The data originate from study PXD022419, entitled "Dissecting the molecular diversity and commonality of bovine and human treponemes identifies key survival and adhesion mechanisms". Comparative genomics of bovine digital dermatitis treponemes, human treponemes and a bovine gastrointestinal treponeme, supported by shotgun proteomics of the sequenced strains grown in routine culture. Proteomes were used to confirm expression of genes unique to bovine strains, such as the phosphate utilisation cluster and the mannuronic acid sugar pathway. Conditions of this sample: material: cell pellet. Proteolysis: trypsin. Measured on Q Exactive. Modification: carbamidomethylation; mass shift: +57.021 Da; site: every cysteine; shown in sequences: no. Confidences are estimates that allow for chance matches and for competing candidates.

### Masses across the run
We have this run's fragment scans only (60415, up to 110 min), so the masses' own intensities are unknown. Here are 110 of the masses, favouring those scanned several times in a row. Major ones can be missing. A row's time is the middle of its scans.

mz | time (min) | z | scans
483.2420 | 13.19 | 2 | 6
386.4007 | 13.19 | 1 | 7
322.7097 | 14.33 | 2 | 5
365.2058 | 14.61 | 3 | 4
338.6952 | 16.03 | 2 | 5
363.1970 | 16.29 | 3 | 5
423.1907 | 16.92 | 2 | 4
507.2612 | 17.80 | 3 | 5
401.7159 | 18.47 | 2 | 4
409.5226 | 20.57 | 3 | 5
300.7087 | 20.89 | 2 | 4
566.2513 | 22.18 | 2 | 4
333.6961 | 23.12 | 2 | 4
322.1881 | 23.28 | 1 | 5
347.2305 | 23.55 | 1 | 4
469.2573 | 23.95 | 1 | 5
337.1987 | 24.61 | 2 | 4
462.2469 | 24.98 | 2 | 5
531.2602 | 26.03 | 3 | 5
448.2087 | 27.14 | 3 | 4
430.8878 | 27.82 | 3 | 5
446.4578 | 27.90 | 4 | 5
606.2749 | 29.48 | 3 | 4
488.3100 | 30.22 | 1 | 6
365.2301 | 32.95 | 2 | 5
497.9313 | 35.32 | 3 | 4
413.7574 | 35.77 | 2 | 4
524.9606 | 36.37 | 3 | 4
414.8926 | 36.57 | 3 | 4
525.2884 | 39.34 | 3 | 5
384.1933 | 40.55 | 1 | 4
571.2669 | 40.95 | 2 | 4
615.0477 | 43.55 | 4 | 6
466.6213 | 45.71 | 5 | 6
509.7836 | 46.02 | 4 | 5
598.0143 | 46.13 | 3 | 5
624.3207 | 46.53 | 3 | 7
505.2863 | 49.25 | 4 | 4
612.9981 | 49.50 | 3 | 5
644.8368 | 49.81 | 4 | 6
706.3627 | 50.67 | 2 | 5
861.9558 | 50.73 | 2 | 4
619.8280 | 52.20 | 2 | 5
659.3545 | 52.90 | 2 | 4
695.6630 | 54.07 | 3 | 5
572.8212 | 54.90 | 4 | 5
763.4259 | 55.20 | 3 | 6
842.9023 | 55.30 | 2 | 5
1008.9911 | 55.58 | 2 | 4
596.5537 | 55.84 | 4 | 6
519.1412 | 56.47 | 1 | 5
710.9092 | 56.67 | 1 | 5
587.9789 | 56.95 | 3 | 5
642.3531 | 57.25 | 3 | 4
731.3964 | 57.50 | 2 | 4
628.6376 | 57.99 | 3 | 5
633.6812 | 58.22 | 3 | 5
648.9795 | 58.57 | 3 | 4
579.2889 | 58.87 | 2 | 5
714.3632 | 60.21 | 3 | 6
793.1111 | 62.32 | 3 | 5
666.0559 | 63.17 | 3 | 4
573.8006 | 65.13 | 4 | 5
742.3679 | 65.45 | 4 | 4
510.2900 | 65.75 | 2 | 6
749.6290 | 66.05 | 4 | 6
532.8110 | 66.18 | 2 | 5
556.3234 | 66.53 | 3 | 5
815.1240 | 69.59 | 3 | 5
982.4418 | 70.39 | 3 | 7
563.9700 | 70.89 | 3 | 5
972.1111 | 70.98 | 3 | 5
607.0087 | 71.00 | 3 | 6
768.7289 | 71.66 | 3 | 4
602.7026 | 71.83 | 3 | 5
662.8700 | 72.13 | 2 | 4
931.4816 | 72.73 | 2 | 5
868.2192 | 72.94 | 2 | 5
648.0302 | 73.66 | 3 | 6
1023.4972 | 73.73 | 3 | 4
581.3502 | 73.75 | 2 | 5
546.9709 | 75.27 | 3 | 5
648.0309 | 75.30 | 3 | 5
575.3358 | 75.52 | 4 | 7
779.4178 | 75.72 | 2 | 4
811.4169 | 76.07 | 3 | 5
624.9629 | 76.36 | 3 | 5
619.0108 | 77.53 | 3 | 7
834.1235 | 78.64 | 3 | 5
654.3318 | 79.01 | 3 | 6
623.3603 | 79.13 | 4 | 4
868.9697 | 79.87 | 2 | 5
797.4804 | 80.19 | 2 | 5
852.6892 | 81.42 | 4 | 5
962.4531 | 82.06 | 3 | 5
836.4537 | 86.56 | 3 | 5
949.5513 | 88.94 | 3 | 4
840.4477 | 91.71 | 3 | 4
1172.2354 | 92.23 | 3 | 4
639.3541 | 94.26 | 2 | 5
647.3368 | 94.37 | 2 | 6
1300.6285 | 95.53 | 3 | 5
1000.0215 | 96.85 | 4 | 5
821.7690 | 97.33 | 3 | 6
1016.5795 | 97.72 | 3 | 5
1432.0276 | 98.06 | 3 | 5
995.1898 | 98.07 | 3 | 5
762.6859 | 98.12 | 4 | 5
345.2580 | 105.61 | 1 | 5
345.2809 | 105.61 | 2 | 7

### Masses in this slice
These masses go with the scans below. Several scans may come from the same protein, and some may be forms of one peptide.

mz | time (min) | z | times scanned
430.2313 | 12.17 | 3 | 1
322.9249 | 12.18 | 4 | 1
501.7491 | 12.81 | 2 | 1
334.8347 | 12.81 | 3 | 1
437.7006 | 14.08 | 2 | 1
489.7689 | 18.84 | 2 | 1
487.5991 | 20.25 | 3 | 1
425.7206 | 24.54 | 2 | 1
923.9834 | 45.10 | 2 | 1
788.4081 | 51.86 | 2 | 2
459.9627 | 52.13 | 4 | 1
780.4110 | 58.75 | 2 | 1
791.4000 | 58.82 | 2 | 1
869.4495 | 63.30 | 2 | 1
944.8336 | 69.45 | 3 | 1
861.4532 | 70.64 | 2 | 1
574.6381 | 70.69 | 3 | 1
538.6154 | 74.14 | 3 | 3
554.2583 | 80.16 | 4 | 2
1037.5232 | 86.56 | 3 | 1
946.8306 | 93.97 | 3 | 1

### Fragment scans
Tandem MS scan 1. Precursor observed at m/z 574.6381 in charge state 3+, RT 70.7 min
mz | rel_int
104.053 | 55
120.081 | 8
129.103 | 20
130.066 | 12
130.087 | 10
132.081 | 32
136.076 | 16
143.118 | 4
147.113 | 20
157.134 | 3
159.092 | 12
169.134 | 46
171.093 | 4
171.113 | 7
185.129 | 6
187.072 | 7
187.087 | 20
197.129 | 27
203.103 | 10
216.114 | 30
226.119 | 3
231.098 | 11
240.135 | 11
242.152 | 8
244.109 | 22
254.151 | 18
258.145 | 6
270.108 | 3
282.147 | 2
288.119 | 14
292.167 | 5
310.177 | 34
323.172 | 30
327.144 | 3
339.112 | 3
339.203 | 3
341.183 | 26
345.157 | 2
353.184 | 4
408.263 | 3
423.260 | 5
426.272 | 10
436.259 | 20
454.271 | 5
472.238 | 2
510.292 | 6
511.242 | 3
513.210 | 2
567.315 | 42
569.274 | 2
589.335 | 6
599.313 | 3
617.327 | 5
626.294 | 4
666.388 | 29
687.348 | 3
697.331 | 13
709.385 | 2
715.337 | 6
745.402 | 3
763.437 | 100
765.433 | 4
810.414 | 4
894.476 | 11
Candidate: GWTEGLALMPVGSIYK (confidence 99%)
Protein: Peptidyl-prolyl cis-trans isomerase (fkpA, A0A0B7GQY3, Treponema phagedenis)
Matched peaks:
m/z 763.437: y(7)
m/z 104.053: imm M
m/z 169.134: int PV-CO
m/z 567.315: y(5)
m/z 310.177: y(2)
m/z 216.114: a(2)
m/z 666.388: y(6)
m/z 197.129: int PV
m/z 341.183: int PVGS
m/z 244.109: b(2)
m/z 147.113: y(1)
m/z 129.103: y(1)-H2O
m/z 254.151: int PVG
m/z 136.076: imm Y
m/z 288.119: int TEG
m/z 697.331: b(7)-H2O
m/z 159.092: imm W
m/z 894.476: y(8)
m/z 240.135: int GSI-H2O
m/z 231.098: int TE
m/z 130.087: y(1)-NH3
m/z 203.103: int TE-CO
m/z 242.152: int GLA
m/z 171.113: int GL
m/z 187.072: int EG
m/z 185.129: int LA
m/z 510.292: y(4)
m/z 715.337: b(7)
m/z 258.145: int GSI
m/z 423.260: y(3)
m/z 617.327: int PVGSIY
m/z 454.271: int PVGSI
m/z 292.167: y(2)-H2O
m/z 810.414: b(8)-H2O
m/z 626.294: b(6)-H2O
m/z 143.118: int GL-CO
m/z 270.108: int TEG-H2O
m/z 157.134: int LA-CO
m/z 687.348: a(7)
m/z 327.144: b(3)-H2O
m/z 513.210: b(5)-H2O
m/z 345.157: b(3)

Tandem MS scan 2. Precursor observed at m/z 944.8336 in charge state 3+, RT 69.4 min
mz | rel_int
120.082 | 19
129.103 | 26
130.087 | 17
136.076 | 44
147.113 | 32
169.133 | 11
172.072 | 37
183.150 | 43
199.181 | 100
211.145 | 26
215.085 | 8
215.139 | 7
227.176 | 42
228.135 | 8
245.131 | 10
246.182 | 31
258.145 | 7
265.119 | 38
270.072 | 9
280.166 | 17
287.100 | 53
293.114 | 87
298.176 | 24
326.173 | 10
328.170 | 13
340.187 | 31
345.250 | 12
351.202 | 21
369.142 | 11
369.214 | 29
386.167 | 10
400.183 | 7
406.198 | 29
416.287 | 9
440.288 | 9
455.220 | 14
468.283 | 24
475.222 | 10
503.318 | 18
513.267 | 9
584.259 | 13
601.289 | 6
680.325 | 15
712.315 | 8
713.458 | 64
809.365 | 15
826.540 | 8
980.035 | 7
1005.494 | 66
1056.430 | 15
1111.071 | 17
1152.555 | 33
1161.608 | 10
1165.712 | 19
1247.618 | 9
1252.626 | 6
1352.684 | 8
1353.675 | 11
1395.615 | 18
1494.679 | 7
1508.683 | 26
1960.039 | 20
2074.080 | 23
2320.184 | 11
Candidate: LLNGDVFDSSYDRGQPIEIPLSAVVK (confidence 99%)
Protein: Peptidyl-prolyl cis-trans isomerase (fkpA, A0A0B7GQY3, Treponema phagedenis)
Matched peaks:
m/z 199.181: a(2)
m/z 713.458: y(7)
m/z 287.100: int NGD
m/z 136.076: imm Y
m/z 227.176: b(2)
m/z 147.113: y(1)
m/z 246.182: y(2)
m/z 340.187: int PIE
m/z 369.214: int PLSA
m/z 129.103: y(1)-H2O
m/z 468.283: int PLSAV
m/z 298.176: int PLS
m/z 2074.080: y(19)
m/z 1165.712: y(11)
m/z 120.082: imm F
m/z 503.318: y(5)
m/z 280.166: int PLS-H2O
m/z 1111.071: y(20)²⁺
m/z 130.087: y(1)-NH3
m/z 345.250: y(3)
m/z 386.167: int NGDV
m/z 416.287: y(4)
m/z 513.267: b(5)
m/z 826.540: y(8)
m/z 400.183: int LNGD
m/z 980.035: y(18)²⁺
m/z 258.145: int SAV
Another precursor seems to contribute: YELMTVFPVEEEQFK, charge 2, m/z 944.96; its peaks: b(2) 293.114, b(3) 406.198, y(5) 680.325, y(6) 809.365, y(8) 1005.494, y(9) 1152.555

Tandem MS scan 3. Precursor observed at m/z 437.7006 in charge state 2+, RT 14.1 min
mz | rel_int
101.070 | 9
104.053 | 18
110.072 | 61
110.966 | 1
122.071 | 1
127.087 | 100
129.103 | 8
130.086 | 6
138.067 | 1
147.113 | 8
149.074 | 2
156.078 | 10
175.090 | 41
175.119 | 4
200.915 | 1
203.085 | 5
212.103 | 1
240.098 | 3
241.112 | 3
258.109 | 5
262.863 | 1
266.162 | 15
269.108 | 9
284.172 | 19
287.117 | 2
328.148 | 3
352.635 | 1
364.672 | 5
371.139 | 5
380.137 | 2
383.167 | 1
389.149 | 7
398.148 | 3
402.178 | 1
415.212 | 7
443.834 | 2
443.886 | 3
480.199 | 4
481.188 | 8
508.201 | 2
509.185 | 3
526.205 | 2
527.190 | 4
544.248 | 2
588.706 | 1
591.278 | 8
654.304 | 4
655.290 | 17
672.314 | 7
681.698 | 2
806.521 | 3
Candidate: AMQEMHK (confidence 98%)
Protein: Peptidyl-prolyl cis-trans isomerase (fkpA, A0A0B7GQY3, Treponema phagedenis)
Matched peaks:
m/z 110.072: imm H
m/z 175.090: a(2)
m/z 284.172: y(2)
m/z 104.053: imm M
m/z 655.290: y(5)-NH3
m/z 266.162: y(2)-H2O
m/z 101.070: imm Q
m/z 269.108: int MH
m/z 129.103: y(1)-H2O
m/z 147.113: y(1)
m/z 389.149: int MQE
m/z 415.212: y(3)
m/z 672.314: y(5)
m/z 130.086: y(1)-NH3
m/z 258.109: int QE
m/z 203.085: b(2)
m/z 371.139: int MQE-H2O
m/z 654.304: y(5)-H2O
m/z 398.148: int EMH
m/z 240.098: int QE-H2O
m/z 328.148: y(5)-NH3²⁺
m/z 241.112: int MH-CO
m/z 526.205: int QEMH
m/z 380.137: int EMH-H2O
m/z 544.248: y(4)
m/z 402.178: y(6)²⁺

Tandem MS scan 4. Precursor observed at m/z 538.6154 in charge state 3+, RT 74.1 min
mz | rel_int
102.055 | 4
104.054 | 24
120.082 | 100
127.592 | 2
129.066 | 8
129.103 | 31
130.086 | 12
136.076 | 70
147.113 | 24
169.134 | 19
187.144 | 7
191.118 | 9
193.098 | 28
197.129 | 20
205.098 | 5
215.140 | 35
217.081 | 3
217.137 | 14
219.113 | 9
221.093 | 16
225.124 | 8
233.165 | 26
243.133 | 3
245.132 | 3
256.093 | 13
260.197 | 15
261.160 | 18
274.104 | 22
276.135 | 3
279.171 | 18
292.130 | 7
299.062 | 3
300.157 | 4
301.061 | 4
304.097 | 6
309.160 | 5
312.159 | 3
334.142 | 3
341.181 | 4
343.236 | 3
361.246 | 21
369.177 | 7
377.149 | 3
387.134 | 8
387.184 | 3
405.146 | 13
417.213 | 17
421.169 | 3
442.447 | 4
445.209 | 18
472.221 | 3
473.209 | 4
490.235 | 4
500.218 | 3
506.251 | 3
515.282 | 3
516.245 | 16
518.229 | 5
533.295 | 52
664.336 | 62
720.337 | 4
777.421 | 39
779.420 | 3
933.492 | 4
Candidate: EIGYAFGVLMGDTLK (confidence 99%)
Protein: Peptidyl-prolyl cis-trans isomerase (fkpA, A0A0B7GQY3, Treponema phagedenis)
Matched peaks:
m/z 120.082: imm F
m/z 136.076: imm Y
m/z 664.336: y(6)
m/z 533.295: y(5)
m/z 777.421: y(7)
m/z 215.140: a(2)
m/z 129.103: y(1)-H2O
m/z 193.098: int GY-CO
m/z 147.113: y(1)
m/z 104.054: imm M
m/z 274.104: int GDT
m/z 361.246: y(3)
m/z 445.209: b(4)-H2O
m/z 516.245: b(5)-H2O
m/z 221.093: int GY
m/z 260.197: y(2)
m/z 217.137: int LM-CO
m/z 256.093: int GDT-H2O
m/z 405.146: int MGDT
m/z 130.086: y(1)-NH3
m/z 191.118: int AF-CO
m/z 219.113: int AF
m/z 225.124: b(2)-H2O
m/z 292.130: int GYA
m/z 304.097: int MGD
m/z 205.098: int FG
m/z 300.157: b(3)
m/z 102.055: a(1)
m/z 720.337: b(7)-H2O
m/z 243.133: b(2)
m/z 515.282: y(5)-H2O
m/z 276.135: int AFG
m/z 245.132: int LM
m/z 217.081: int DT
m/z 343.236: y(3)-H2O

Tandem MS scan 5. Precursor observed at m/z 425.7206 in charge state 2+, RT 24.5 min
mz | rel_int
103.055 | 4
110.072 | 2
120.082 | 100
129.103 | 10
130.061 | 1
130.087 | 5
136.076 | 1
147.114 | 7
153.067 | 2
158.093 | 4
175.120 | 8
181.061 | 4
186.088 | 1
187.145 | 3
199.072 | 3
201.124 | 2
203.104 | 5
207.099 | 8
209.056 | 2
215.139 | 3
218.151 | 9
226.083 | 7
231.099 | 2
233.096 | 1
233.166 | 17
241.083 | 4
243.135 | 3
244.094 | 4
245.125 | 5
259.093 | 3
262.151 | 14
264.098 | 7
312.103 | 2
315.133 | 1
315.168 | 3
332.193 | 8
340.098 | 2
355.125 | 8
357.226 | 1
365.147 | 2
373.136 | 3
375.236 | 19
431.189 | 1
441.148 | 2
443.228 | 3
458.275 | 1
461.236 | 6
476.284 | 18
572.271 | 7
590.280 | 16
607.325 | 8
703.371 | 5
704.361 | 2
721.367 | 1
Candidate: FLEENAK (confidence 99%)
Protein: Peptidyl-prolyl cis-trans isomerase (fkpA, A0A0B7GQY3, Treponema phagedenis)
Matched peaks:
m/z 120.082: imm F
m/z 233.166: a(2)
m/z 590.280: y(5)
m/z 129.103: y(1)-H2O
m/z 218.151: y(2)
m/z 355.125: int EEN-H2O
m/z 332.193: y(3)
m/z 572.271: y(5)-H2O
m/z 147.114: y(1)
m/z 461.236: y(4)
m/z 703.371: y(6)
m/z 130.087: y(1)-NH3
m/z 158.093: int NA-CO
m/z 241.083: int EE-H2O
m/z 243.135: int LE
m/z 315.168: y(3)-NH3
m/z 259.093: int EE
m/z 215.139: int LE-CO
m/z 373.136: int EEN
m/z 443.228: y(4)-H2O
m/z 201.124: y(2)-NH3
m/z 231.099: int EE-CO
m/z 186.088: int NA
m/z 315.133: int ENA
Another precursor seems to contribute: ENMTLSR, charge 2, m/z 425.71; its peaks: y(1) 175.120, b(2) 244.094, y(2) 262.151, y(3) 375.236, y(4) 476.284, y(5) 607.325, y(6) 721.367

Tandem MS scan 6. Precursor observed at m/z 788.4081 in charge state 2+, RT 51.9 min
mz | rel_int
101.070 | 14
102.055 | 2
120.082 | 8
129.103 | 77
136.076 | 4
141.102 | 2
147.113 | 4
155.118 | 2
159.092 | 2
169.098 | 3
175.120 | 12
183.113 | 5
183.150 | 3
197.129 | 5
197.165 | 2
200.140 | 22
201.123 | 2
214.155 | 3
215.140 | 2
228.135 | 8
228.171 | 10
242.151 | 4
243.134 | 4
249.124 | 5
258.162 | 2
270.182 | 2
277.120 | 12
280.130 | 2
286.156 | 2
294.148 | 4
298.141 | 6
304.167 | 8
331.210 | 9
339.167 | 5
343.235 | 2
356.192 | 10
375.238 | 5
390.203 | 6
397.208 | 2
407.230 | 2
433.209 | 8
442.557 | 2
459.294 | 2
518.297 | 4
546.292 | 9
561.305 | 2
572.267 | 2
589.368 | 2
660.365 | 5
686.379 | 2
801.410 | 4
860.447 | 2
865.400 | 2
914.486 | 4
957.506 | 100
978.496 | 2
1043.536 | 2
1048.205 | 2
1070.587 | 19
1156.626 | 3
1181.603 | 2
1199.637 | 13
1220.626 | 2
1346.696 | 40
Candidate: NLQLEIDTNQLM(ox)K (confidence 99%)
Protein: Peptidyl-prolyl cis-trans isomerase (fkpA, A0A0B7GQY3, Treponema phagedenis)
Matched peaks:
m/z 129.103: y(1)-H2O
m/z 200.140: a(2)
m/z 101.070: imm Q
m/z 277.120: y(2)-NH3
m/z 356.192: b(3)
m/z 433.209: y(7)²⁺
m/z 228.135: b(2)
m/z 390.203: y(3)-NH3
m/z 339.167: b(3)-NH3
m/z 801.410: y(7)-CH4SO
m/z 294.148: y(2)
m/z 147.113: y(1)
m/z 1156.626: y(10)-CH4SO
m/z 1043.536: y(9)-CH4SO
m/z 686.379: y(6)-CH4SO
m/z 978.496: y(8)
m/z 865.400: y(7)
m/z 102.055: imm E
m/z 407.230: y(3)
m/z 343.235: y(3)-CH4SO
m/z 1220.626: y(10)
Another precursor seems to contribute: VKFELPAEVTEGVR, charge 2, m/z 787.43; its peaks: y(1) 175.120, b(2) 228.171, y(3) 331.210, b(3) 375.238, y(6) 660.365, y(8) 860.447, y(9) 957.506, y(10) 1070.587, y(12) 1346.696

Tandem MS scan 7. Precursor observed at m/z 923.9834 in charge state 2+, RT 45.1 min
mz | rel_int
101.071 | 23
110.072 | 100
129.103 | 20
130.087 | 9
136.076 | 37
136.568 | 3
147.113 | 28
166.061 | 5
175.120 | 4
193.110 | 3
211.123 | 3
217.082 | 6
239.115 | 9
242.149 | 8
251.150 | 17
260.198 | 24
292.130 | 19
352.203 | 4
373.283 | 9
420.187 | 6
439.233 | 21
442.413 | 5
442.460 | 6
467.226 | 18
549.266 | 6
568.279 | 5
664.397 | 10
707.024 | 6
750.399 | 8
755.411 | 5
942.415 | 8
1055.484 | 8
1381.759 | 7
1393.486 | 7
Candidate: TDIHTTESGLQYQIIK (confidence 99%)
Protein: Peptidyl-prolyl cis-trans isomerase (fkpA, A0A0B7GQY3, Treponema phagedenis)
Matched peaks:
m/z 110.072: imm H
m/z 136.076: imm Y
m/z 147.113: y(1)
m/z 260.198: y(2)
m/z 101.071: imm Q
m/z 439.233: a(4)
m/z 129.103: y(1)-H2O
m/z 292.130: int QY
m/z 467.226: b(4)
m/z 251.150: int IH
m/z 664.397: y(5)
m/z 130.087: y(1)-NH3
m/z 239.115: int HT
m/z 373.283: y(3)
m/z 942.415: b(9)
m/z 1055.484: b(10)
m/z 750.399: y(13)-H2O²⁺
m/z 242.149: int LQ
m/z 420.187: int QYQ
m/z 217.082: b(2)
m/z 568.279: b(5)

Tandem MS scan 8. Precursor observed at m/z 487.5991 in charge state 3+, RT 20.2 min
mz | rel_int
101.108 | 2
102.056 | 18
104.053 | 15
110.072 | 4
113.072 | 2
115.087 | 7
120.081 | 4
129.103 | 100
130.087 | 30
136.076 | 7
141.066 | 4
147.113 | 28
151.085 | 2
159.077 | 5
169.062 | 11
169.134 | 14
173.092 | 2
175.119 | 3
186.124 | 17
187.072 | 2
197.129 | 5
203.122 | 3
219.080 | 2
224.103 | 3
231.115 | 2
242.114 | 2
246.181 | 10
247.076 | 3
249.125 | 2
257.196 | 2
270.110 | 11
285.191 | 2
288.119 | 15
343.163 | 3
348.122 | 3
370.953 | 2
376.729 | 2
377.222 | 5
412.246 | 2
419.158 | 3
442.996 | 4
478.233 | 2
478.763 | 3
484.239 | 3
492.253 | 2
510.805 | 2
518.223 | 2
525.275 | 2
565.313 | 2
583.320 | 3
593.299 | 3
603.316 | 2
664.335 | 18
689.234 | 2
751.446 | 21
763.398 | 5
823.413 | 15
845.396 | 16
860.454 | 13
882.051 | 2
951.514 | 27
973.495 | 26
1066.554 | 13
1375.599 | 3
Candidate: EGTGKKPVATDMVK (confidence 99%)
Protein: Peptidyl-prolyl cis-trans isomerase (fkpA, A0A0B7GQY3, Treponema phagedenis)
Matched peaks:
m/z 129.103: y(1)-H2O
m/z 130.087: y(1)-NH3
m/z 147.113: y(1)
m/z 664.335: y(6)
m/z 102.056: a(1)
m/z 186.124: int GK
m/z 104.053: imm M
m/z 288.119: b(3)
m/z 169.134: int PV-CO
m/z 860.454: y(8)
m/z 1066.554: b(11)-H2O
m/z 270.110: b(3)-H2O
m/z 169.062: b(2)-H2O
m/z 246.181: y(2)
m/z 159.077: a(2)
m/z 377.222: y(3)
m/z 197.129: int PV
m/z 763.398: y(7)
m/z 247.076: int DM
m/z 348.122: int TDM
m/z 593.299: y(5)
m/z 203.122: int MV-CO
m/z 583.320: b(6)-H2O
m/z 419.158: int ATDM
m/z 484.239: int PVATD
m/z 187.072: b(2)
m/z 231.115: int MV
m/z 492.253: y(4)
m/z 173.092: int AT
m/z 219.080: int DM-CO
m/z 257.196: int KK
m/z 101.108: imm K

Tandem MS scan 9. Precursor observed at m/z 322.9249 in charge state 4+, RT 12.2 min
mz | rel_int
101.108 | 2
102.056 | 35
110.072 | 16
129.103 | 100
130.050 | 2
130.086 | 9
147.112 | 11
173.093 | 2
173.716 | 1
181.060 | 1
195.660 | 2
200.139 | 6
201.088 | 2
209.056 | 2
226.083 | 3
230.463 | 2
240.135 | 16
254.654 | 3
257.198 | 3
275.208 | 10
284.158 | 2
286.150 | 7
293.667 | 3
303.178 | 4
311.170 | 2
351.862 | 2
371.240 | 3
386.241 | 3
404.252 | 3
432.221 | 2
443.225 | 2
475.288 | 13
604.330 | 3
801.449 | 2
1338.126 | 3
Candidate: LAKENEEAEKK (confidence 99%)
Protein: Peptidyl-prolyl cis-trans isomerase (fkpA, A0A0B7GQY3, Treponema phagedenis)
Matched peaks:
m/z 129.103: y(1)-H2O
m/z 102.056: imm E
m/z 475.288: y(4)
m/z 147.112: y(1)
m/z 275.208: y(2)
m/z 130.086: y(1)-NH3
m/z 604.330: y(5)
m/z 257.198: y(2)-H2O
m/z 404.252: y(3)
m/z 293.667: y(5)-H2O²⁺
m/z 386.241: y(3)-H2O
m/z 443.225: b(8)²⁺
m/z 101.108: imm K

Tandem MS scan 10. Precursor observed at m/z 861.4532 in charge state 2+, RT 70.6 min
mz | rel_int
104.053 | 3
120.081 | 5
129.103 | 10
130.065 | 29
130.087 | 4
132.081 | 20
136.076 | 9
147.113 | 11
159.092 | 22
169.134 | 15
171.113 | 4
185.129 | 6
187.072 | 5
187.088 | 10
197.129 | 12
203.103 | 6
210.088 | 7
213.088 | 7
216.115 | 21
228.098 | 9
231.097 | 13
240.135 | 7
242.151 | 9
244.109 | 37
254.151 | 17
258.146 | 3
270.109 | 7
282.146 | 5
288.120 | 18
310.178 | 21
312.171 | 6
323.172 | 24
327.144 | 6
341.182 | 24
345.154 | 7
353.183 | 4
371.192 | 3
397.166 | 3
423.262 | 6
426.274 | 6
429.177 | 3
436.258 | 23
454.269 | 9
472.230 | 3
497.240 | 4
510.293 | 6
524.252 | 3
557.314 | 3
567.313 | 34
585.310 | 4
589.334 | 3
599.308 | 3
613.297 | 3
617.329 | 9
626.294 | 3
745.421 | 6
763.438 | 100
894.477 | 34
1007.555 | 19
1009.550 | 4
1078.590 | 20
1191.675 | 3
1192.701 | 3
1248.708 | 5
Same neutral mass as scan 1, in a different charge state and at about the same time. Shared peaks include that scan's b(3), y(1), y(2), y(3), y(4), y(5), y(7) and y(8).
Candidate: GWTEGLALMPVGSIYK (confidence 99%)
Protein: Peptidyl-prolyl cis-trans isomerase (fkpA, A0A0B7GQY3, Treponema phagedenis)
Matched peaks:
m/z 763.438: y(7)
m/z 244.109: b(2)
m/z 567.313: y(5)
m/z 894.477: y(8)
m/z 341.182: int PVGS
m/z 159.092: imm W
m/z 216.115: a(2)
m/z 310.178: y(2)
m/z 1078.590: y(10)
m/z 1007.555: y(9)
m/z 288.120: int TEG
m/z 254.151: int PVG
m/z 169.134: int PV-CO
m/z 231.097: int TE
m/z 197.129: int PV
m/z 147.113: y(1)
m/z 129.103: y(1)-H2O
m/z 454.269: int PVGSI
m/z 242.151: int GLA
m/z 617.329: int PVGSIY
m/z 136.076: imm Y
m/z 270.109: int TEG-H2O
m/z 240.135: int GSI-H2O
m/z 345.154: b(3)
m/z 213.088: int TE-H2O
m/z 745.421: y(7)-H2O
m/z 203.103: int TE-CO
m/z 327.144: b(3)-H2O
m/z 510.293: y(4)
m/z 423.262: y(3)
m/z 185.129: int LA
m/z 187.072: int EG
m/z 1248.708: y(12)
m/z 130.087: y(1)-NH3
m/z 171.113: int GL
m/z 626.294: b(6)-H2O
m/z 1191.675: y(11)
m/z 258.146: int GSI
m/z 104.053: imm M
m/z 371.192: int EGLA

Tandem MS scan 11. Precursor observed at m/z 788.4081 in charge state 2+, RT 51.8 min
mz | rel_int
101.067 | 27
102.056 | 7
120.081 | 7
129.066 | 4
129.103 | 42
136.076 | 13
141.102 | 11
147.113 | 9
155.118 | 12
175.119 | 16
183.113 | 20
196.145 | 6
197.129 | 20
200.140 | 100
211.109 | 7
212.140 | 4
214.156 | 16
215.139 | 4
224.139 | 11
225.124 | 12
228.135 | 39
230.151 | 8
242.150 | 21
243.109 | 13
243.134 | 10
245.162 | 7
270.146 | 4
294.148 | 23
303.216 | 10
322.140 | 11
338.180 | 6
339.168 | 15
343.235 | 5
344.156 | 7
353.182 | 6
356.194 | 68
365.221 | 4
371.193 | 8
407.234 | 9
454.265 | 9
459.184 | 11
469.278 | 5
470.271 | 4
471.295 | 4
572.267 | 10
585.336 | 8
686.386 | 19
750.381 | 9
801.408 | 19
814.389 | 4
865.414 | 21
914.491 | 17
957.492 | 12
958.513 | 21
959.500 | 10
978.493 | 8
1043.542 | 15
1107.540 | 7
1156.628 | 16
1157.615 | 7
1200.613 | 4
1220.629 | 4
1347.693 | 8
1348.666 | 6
Same precursor as scan 6 and at about the same time. Recurring here: scan 6's b(2), b(3), y(1), y(2), y(3), y(7), y(8) and y(10).
Candidate: NLQLEIDTNQLM(ox)K (confidence 99%)
Protein: Peptidyl-prolyl cis-trans isomerase (fkpA, A0A0B7GQY3, Treponema phagedenis)
Matched peaks:
m/z 200.140: a(2)
m/z 356.194: b(3)
m/z 129.103: y(1)-H2O
m/z 228.135: b(2)
m/z 294.148: y(2)
m/z 865.414: y(7)
m/z 801.408: y(7)-CH4SO
m/z 686.386: y(6)-CH4SO
m/z 914.491: y(8)-CH4SO
m/z 1156.628: y(10)-CH4SO
m/z 339.168: b(3)-NH3
m/z 1043.542: y(9)-CH4SO
m/z 459.184: int DTNQ
m/z 147.113: y(1)
m/z 750.381: y(6)
m/z 407.234: y(3)
m/z 585.336: y(5)-CH4SO
m/z 230.151: y(2)-CH4SO
m/z 978.493: y(8)
m/z 371.193: int QLE
m/z 102.056: imm E
m/z 1107.540: y(9)
m/z 344.156: int TNQ
m/z 211.109: b(2)-NH3
m/z 338.180: b(3)-H2O
m/z 353.182: int QLE-H2O
m/z 469.278: b(4)
m/z 343.235: y(3)-CH4SO
m/z 471.295: y(4)-CH4SO
m/z 1220.629: y(10)

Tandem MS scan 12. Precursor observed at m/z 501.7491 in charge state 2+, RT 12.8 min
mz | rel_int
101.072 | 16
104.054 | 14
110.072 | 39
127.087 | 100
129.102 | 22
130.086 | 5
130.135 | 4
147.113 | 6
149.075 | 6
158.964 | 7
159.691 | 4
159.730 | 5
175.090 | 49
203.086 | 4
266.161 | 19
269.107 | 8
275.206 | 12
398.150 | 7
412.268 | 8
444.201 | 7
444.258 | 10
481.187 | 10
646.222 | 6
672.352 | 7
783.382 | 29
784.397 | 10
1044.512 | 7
Compared with scan 3, this peptide measures about 128.10 Da heavier. Shared peaks include scan 3's b(2) and y(1). Shifted by that mass: scan 3's y(2) to 412.268 (y(3) here), y(4) to 672.352 (y(5) here).
Candidate: AMQEMHKK (confidence 99%)
Protein: Peptidyl-prolyl cis-trans isomerase (fkpA, A0A0B7GQY3, Treponema phagedenis)
Matched peaks:
m/z 175.090: a(2)
m/z 110.072: imm H
m/z 783.382: y(6)-NH3
m/z 129.102: y(1)-H2O
m/z 266.161: int HK
m/z 101.072: imm Q
m/z 104.054: imm M
m/z 275.206: y(2)
m/z 269.107: int MH
m/z 412.268: y(3)
m/z 398.150: int EMH
m/z 672.352: y(5)
m/z 147.113: y(1)
m/z 130.086: y(1)-NH3
m/z 203.086: b(2)

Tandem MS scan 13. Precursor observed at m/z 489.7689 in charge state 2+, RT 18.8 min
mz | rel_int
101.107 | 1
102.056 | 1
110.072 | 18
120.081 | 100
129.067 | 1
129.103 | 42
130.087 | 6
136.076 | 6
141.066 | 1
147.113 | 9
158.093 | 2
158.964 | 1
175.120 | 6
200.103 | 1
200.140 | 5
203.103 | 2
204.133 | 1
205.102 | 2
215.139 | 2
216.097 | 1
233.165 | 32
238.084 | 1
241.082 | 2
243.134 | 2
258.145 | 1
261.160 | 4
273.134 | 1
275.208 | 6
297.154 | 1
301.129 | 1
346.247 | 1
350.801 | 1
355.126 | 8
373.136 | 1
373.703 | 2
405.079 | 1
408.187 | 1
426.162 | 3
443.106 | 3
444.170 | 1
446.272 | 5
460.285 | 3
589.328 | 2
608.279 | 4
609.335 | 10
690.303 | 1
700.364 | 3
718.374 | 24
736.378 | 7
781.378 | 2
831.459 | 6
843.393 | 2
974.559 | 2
Relative to scan 5, this peptide measures about 128.10 Da heavier. The peaks in common include scan 5's y(1). Shifted by that mass: scan 5's y(2) to 346.247 (y(3) here), y(3) to 460.285 (y(4) here), y(4) to 589.328 (y(5) here), y(5) to 718.374 (y(6) here), y(6) to 831.459 (y(7) here).
Candidate: FLEENAKK (confidence 99%)
Protein: Peptidyl-prolyl cis-trans isomerase (fkpA, A0A0B7GQY3, Treponema phagedenis)
Matched peaks:
m/z 120.081: imm F
m/z 129.103: y(1)-H2O
m/z 233.165: a(2)
m/z 718.374: y(6)
m/z 147.113: y(1)
m/z 355.126: int EEN-H2O
m/z 130.087: y(1)-NH3
m/z 831.459: y(7)
m/z 275.208: y(2)
m/z 200.140: int AK
m/z 261.160: b(2)
m/z 700.364: y(6)-H2O
m/z 460.285: y(4)
m/z 243.134: int LE
m/z 589.328: y(5)
m/z 215.139: int LE-CO
m/z 346.247: y(3)
m/z 373.136: int EEN
m/z 444.170: int EENA
m/z 101.107: imm K
m/z 102.056: imm E

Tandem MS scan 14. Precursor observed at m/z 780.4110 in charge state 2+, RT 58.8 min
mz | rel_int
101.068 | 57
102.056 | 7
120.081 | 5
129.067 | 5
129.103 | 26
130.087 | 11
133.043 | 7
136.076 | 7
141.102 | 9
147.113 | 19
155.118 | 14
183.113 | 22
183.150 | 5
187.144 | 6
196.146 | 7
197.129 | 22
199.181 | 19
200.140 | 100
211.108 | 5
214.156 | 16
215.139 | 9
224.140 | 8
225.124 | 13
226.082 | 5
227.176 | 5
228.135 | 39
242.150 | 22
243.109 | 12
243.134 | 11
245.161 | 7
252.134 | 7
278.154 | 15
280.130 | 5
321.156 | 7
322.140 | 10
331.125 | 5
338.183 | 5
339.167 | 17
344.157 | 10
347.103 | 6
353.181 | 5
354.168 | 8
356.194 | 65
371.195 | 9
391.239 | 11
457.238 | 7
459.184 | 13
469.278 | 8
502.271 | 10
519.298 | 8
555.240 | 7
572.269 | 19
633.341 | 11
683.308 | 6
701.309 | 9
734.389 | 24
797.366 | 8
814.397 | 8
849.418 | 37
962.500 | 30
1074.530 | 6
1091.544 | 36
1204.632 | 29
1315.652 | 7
Compared with scan 6, this peptide measures about 15.99 Da lighter. Recurring here: scan 6's b(2), b(3) and y(1). Shifted by that mass: scan 6's y(2) to 278.154, y(3) to 391.239, y(7) to 849.418, y(8) to 962.500, y(10) to 1204.632.
Candidate: NLQLEIDTNQLMK (confidence 99%)
Protein: Peptidyl-prolyl cis-trans isomerase (fkpA, A0A0B7GQY3, Treponema phagedenis)
Matched peaks:
m/z 200.140: a(2)
m/z 356.194: b(3)
m/z 228.135: b(2)
m/z 849.418: y(7)
m/z 1091.544: y(9)
m/z 962.500: y(8)
m/z 1204.632: y(10)
m/z 129.103: y(1)-H2O
m/z 734.389: y(6)
m/z 242.150: int LQ
m/z 147.113: y(1)
m/z 339.167: b(3)-NH3
m/z 214.156: int LQ-CO
m/z 278.154: y(2)
m/z 225.124: int LE-H2O
m/z 459.184: int DTNQ
m/z 243.109: int NQ
m/z 130.087: y(1)-NH3
m/z 391.239: y(3)
m/z 243.134: int LE
m/z 633.341: y(5)
m/z 502.271: y(4)-NH3
m/z 344.157: int TNQ
m/z 371.195: int QLE
m/z 215.139: int LE-CO
m/z 469.278: b(4)
m/z 519.298: y(4)
m/z 102.056: imm E
m/z 1315.652: y(11)-NH3
m/z 331.125: int DTN
m/z 338.183: b(3)-H2O
m/z 353.181: int QLE-H2O
m/z 211.108: b(2)-NH3

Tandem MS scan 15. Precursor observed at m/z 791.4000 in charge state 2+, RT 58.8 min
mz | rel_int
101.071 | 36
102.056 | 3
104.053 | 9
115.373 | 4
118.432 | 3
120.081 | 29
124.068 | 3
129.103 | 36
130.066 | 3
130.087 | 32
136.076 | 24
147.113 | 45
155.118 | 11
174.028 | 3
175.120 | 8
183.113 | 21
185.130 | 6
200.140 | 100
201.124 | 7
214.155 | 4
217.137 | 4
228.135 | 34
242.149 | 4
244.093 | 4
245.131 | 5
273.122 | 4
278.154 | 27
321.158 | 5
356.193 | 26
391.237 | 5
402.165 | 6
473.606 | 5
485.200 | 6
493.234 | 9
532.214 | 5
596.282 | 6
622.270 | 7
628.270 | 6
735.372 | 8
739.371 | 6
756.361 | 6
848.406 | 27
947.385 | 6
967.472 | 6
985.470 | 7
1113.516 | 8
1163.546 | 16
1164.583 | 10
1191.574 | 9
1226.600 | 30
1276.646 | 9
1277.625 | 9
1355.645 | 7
Against scan 14, this peptide measures about 21.98 Da heavier. Shared peaks include that scan's b(2), b(3), y(1), y(2) and y(3). Shifted by that mass: that scan's y(9) to 1113.516, y(10) to 1226.600.
Candidate: NLQLEIDTNQLMK + a sodium ion in place of a proton (+21.982 Da) (site open) (confidence 90%)
Protein: Peptidyl-prolyl cis-trans isomerase (fkpA, A0A0B7GQY3, Treponema phagedenis)
Matched peaks:
m/z 200.140: a(2)
m/z 147.113: y(1)
m/z 129.103: y(1)-H2O
m/z 101.071: imm Q
m/z 228.135: b(2)
m/z 130.087: y(1)-NH3
m/z 1226.600: y(10)
m/z 278.154: y(2)
m/z 848.406: b(7)
m/z 356.193: b(3)
m/z 1191.574: b(10)
m/z 104.053: imm M
m/z 1113.516: y(9)
m/z 245.131: int LM
m/z 391.237: y(3)
m/z 242.149: int LQ
m/z 217.137: int LM-CO
m/z 214.155: int LQ-CO

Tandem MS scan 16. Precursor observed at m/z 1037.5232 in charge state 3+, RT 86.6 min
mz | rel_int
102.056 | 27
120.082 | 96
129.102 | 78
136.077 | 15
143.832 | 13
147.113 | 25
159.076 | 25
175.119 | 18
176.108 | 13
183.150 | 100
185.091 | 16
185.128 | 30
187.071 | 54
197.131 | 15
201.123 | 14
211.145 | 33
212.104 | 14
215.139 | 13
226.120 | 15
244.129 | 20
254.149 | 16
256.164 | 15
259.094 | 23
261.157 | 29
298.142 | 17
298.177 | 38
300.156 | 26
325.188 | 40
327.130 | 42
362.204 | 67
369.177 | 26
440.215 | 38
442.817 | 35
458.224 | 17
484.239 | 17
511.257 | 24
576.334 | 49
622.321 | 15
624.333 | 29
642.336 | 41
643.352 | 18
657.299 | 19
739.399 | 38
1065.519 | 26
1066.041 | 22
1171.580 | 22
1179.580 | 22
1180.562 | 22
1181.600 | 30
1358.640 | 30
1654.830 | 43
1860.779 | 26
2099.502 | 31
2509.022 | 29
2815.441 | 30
Candidate: ADLSALALVADEESAPLSGEGDFLYTLTNK (confidence 90%)
Protein: Tetratricopeptide repeat protein (TPHV1_10338, A0A0B7GUN1, Treponema phagedenis)
Matched peaks:
m/z 183.150: int PL-CO
m/z 120.082: imm F
m/z 129.102: y(1)-H2O
m/z 362.204: y(3)
m/z 187.071: b(2)
m/z 576.334: y(5)
m/z 1654.830: y(15)
m/z 642.336: b(7)
m/z 298.177: int PLS
m/z 440.215: b(5)-H2O
m/z 739.399: y(6)
m/z 211.145: int PL
m/z 185.128: int AL
m/z 261.157: y(2)
m/z 624.333: b(7)-H2O
m/z 102.056: imm E
m/z 369.177: b(4)-H2O
m/z 300.156: b(3)
m/z 159.076: a(2)
m/z 147.113: y(1)
m/z 259.094: int EE
m/z 244.129: y(2)-NH3
m/z 458.224: b(5)
m/z 484.239: int PLSGE
m/z 136.077: imm Y
m/z 256.164: int ALA
m/z 201.123: int LS
m/z 215.139: int TL

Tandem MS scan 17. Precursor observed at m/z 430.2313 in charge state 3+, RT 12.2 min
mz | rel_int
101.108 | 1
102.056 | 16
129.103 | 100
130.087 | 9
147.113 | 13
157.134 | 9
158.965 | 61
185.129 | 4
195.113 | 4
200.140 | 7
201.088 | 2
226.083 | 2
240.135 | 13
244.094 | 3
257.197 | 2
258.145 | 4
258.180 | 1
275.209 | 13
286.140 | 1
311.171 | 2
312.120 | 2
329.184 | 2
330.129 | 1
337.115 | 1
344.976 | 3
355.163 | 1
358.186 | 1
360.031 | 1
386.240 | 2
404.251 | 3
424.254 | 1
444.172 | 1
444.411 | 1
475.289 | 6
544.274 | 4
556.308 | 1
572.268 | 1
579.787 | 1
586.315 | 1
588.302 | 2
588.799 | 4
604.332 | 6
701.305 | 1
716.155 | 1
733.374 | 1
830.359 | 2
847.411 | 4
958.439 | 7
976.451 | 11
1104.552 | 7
The same neutral mass as scan 9, in a different charge state and at about the same time. Recurring here: that scan's y(1), y(2), y(3), y(4) and y(5).
Candidate: LAKENEEAEKK (confidence 99%)
Protein: Peptidyl-prolyl cis-trans isomerase (fkpA, A0A0B7GQY3, Treponema phagedenis)
Matched peaks:
m/z 129.103: y(1)-H2O
m/z 102.056: imm E
m/z 275.209: y(2)
m/z 147.113: y(1)
m/z 976.451: y(8)
m/z 157.134: a(2)
m/z 130.087: y(1)-NH3
m/z 958.439: y(8)-H2O
m/z 1104.552: y(9)
m/z 475.289: y(4)
m/z 604.332: y(5)
m/z 544.274: y(9)-NH3²⁺
m/z 847.411: y(7)
m/z 185.129: b(2)
m/z 404.251: y(3)
m/z 311.171: int AKE-H2O
m/z 588.302: y(10)²⁺
m/z 329.184: int AKE
m/z 386.240: y(3)-H2O
m/z 312.120: int EEA-H2O
m/z 257.197: y(2)-H2O
m/z 733.374: y(6)
m/z 330.129: int EEA
m/z 101.108: imm K
m/z 556.308: b(5)
m/z 579.787: y(10)-NH3²⁺
m/z 258.180: y(2)-NH3
m/z 444.172: int NEEA
m/z 358.186: y(6)-H2O²⁺
m/z 586.315: y(5)-H2O
m/z 424.254: b(4)-H2O

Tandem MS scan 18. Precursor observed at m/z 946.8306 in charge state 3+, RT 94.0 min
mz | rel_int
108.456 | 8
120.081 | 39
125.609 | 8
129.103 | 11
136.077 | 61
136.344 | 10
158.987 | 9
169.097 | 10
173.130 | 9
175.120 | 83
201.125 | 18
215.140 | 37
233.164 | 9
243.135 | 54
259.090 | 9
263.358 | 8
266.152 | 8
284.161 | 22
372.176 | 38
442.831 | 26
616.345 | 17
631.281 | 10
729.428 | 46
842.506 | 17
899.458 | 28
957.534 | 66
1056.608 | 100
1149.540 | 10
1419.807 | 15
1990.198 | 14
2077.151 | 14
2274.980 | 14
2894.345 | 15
Candidate: not identified

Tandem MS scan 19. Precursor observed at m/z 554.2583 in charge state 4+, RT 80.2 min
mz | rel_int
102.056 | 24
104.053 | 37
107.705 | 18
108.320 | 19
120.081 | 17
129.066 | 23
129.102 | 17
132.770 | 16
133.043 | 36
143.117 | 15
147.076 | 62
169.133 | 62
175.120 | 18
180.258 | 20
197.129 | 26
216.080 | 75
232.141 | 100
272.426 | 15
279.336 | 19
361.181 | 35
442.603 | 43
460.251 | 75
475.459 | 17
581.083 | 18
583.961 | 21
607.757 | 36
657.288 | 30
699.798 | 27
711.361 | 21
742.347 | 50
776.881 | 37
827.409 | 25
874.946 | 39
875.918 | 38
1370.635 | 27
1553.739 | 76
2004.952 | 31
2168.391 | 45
Candidate: no reliable match

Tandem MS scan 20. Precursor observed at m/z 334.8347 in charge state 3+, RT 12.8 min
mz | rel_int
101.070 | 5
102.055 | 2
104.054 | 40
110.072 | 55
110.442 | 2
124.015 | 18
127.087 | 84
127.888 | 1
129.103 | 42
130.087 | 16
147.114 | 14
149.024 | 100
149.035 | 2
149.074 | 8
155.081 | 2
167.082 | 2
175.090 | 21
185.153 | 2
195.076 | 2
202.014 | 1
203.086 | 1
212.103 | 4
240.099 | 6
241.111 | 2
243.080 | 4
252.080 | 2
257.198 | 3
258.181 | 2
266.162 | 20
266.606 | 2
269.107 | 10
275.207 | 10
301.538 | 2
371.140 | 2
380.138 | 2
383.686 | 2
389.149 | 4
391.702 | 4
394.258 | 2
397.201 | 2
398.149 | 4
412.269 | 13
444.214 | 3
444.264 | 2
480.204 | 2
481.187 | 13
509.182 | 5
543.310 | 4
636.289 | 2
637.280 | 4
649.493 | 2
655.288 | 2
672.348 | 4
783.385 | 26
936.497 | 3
Same neutral mass as scan 12, at another charge and at about the same time. Shared peaks include that scan's b(2), y(1), y(2), y(3) and y(5).
Candidate: AMQEMHKK (confidence 99%)
Protein: Peptidyl-prolyl cis-trans isomerase (fkpA, A0A0B7GQY3, Treponema phagedenis)
Matched peaks:
m/z 110.072: imm H
m/z 129.103: y(1)-H2O
m/z 104.054: imm M
m/z 783.385: y(6)-NH3
m/z 175.090: a(2)
m/z 130.087: y(1)-NH3
m/z 147.114: y(1)
m/z 412.269: y(3)
m/z 275.207: y(2)
m/z 101.070: imm Q
m/z 543.310: y(4)
m/z 398.149: int EMH
m/z 389.149: int MQE
m/z 391.702: y(6)-H2O²⁺
m/z 672.348: y(5)
m/z 257.198: y(2)-H2O
m/z 380.138: int EMH-H2O
m/z 258.181: y(2)-NH3
m/z 397.201: int MHK
m/z 102.055: imm E
m/z 371.140: int MQE-H2O
m/z 394.258: y(3)-H2O
m/z 203.086: b(2)

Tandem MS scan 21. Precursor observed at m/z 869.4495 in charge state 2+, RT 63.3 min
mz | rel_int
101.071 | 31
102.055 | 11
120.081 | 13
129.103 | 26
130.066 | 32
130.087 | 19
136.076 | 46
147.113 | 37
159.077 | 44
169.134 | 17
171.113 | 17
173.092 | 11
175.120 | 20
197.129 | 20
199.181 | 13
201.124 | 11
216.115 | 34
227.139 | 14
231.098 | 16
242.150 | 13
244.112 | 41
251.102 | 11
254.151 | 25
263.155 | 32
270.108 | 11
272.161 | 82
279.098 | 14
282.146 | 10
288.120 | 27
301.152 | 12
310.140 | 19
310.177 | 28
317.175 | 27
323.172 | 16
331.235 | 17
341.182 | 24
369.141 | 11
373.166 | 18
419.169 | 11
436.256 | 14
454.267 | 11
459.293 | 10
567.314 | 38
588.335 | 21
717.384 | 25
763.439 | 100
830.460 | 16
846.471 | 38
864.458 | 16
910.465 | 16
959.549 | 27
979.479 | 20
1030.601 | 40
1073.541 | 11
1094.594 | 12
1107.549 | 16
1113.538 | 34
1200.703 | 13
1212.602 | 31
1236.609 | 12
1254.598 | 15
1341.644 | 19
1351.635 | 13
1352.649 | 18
Against scan 1, the neutral mass is about 15.99 Da heavier. The peaks in common include scan 1's b(2), y(1), y(2), y(5) and y(7). Moved by the same mass: that scan's y(8) to 910.465.
Candidate: GWTEGLALM(ox)PVGSIYK (confidence 90%)
Protein: Peptidyl-prolyl cis-trans isomerase (fkpA, A0A0B7GQY3, Treponema phagedenis)
Matched peaks:
m/z 763.439: y(7)
m/z 136.076: imm Y
m/z 244.112: b(2)
m/z 1030.601: y(10)-CH4SO
m/z 846.471: y(8)-CH4SO
m/z 567.314: y(5)
m/z 147.113: y(1)
m/z 216.115: a(2)
m/z 310.177: y(2)
m/z 288.120: int TEG
m/z 129.103: y(1)-H2O
m/z 254.151: int PVG
m/z 341.182: int PVGS
m/z 130.087: y(1)-NH3
m/z 910.465: y(8)
m/z 1200.703: y(12)-CH4SO
m/z 242.150: int GLA
m/z 1094.594: y(10)
m/z 270.108: int TEG-H2O
m/z 454.267: int PVGSI
m/z 102.055: imm E

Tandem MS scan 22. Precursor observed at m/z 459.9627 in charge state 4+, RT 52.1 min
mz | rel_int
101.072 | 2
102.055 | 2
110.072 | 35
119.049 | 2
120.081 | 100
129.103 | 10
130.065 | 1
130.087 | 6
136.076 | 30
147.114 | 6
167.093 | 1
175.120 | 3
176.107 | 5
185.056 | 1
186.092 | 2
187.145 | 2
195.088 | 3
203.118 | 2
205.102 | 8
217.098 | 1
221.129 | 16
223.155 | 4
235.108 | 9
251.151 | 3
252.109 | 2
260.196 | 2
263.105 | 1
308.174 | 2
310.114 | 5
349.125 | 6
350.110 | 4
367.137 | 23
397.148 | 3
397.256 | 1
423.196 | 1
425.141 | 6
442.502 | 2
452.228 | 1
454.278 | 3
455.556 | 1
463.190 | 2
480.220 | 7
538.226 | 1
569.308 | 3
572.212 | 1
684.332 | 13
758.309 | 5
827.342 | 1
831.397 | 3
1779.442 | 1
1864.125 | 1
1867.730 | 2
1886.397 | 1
Candidate: no confident match

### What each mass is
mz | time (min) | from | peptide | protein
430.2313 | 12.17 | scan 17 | LAKENEEAEKK | fkpA
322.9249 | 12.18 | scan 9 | LAKENEEAEKK | fkpA
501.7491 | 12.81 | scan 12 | AMQEMHKK | fkpA
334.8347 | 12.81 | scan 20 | AMQEMHKK | fkpA
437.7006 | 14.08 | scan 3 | AMQEMHK | fkpA
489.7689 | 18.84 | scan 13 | FLEENAKK | fkpA
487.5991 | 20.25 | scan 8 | EGTGKKPVATDMVK | fkpA
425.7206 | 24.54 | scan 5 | FLEENAK | fkpA
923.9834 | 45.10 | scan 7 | TDIHTTESGLQYQIIK | fkpA
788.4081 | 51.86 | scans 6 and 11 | NLQLEIDTNQLM(ox)K | fkpA
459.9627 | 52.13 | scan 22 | unknown | -
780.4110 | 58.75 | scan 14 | NLQLEIDTNQLMK | fkpA
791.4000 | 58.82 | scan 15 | NLQLEIDTNQLMK plus a sodium ion in place of a proton (+21.982 Da), site not determined | fkpA
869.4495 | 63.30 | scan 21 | GWTEGLALM(ox)PVGSIYK | fkpA
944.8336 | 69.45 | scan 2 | LLNGDVFDSSYDRGQPIEIPLSAVVK | fkpA
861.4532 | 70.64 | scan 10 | GWTEGLALMPVGSIYK | fkpA
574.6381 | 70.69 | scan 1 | GWTEGLALMPVGSIYK | fkpA
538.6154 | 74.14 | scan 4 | EIGYAFGVLMGDTLK | fkpA
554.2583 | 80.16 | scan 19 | unknown | -
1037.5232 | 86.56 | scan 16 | ADLSALALVADEESAPLSGEGDFLYTLTNK | Tetratricopeptide repeat protein (A0A0B7GUN1)
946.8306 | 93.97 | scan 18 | unknown | -

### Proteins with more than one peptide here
- Scans 1, 2, 3, 4, 5, 6, 7, 8, 9, 10, 11, 12, 13, 14, 15, 17, 20 and 21: 11 peptides of Peptidyl-prolyl cis-trans isomerase (fkpA, A0A0B7GQY3, Treponema phagedenis). These scans cover residues 58-85, 110-166 and 173-214 of its 259 residues.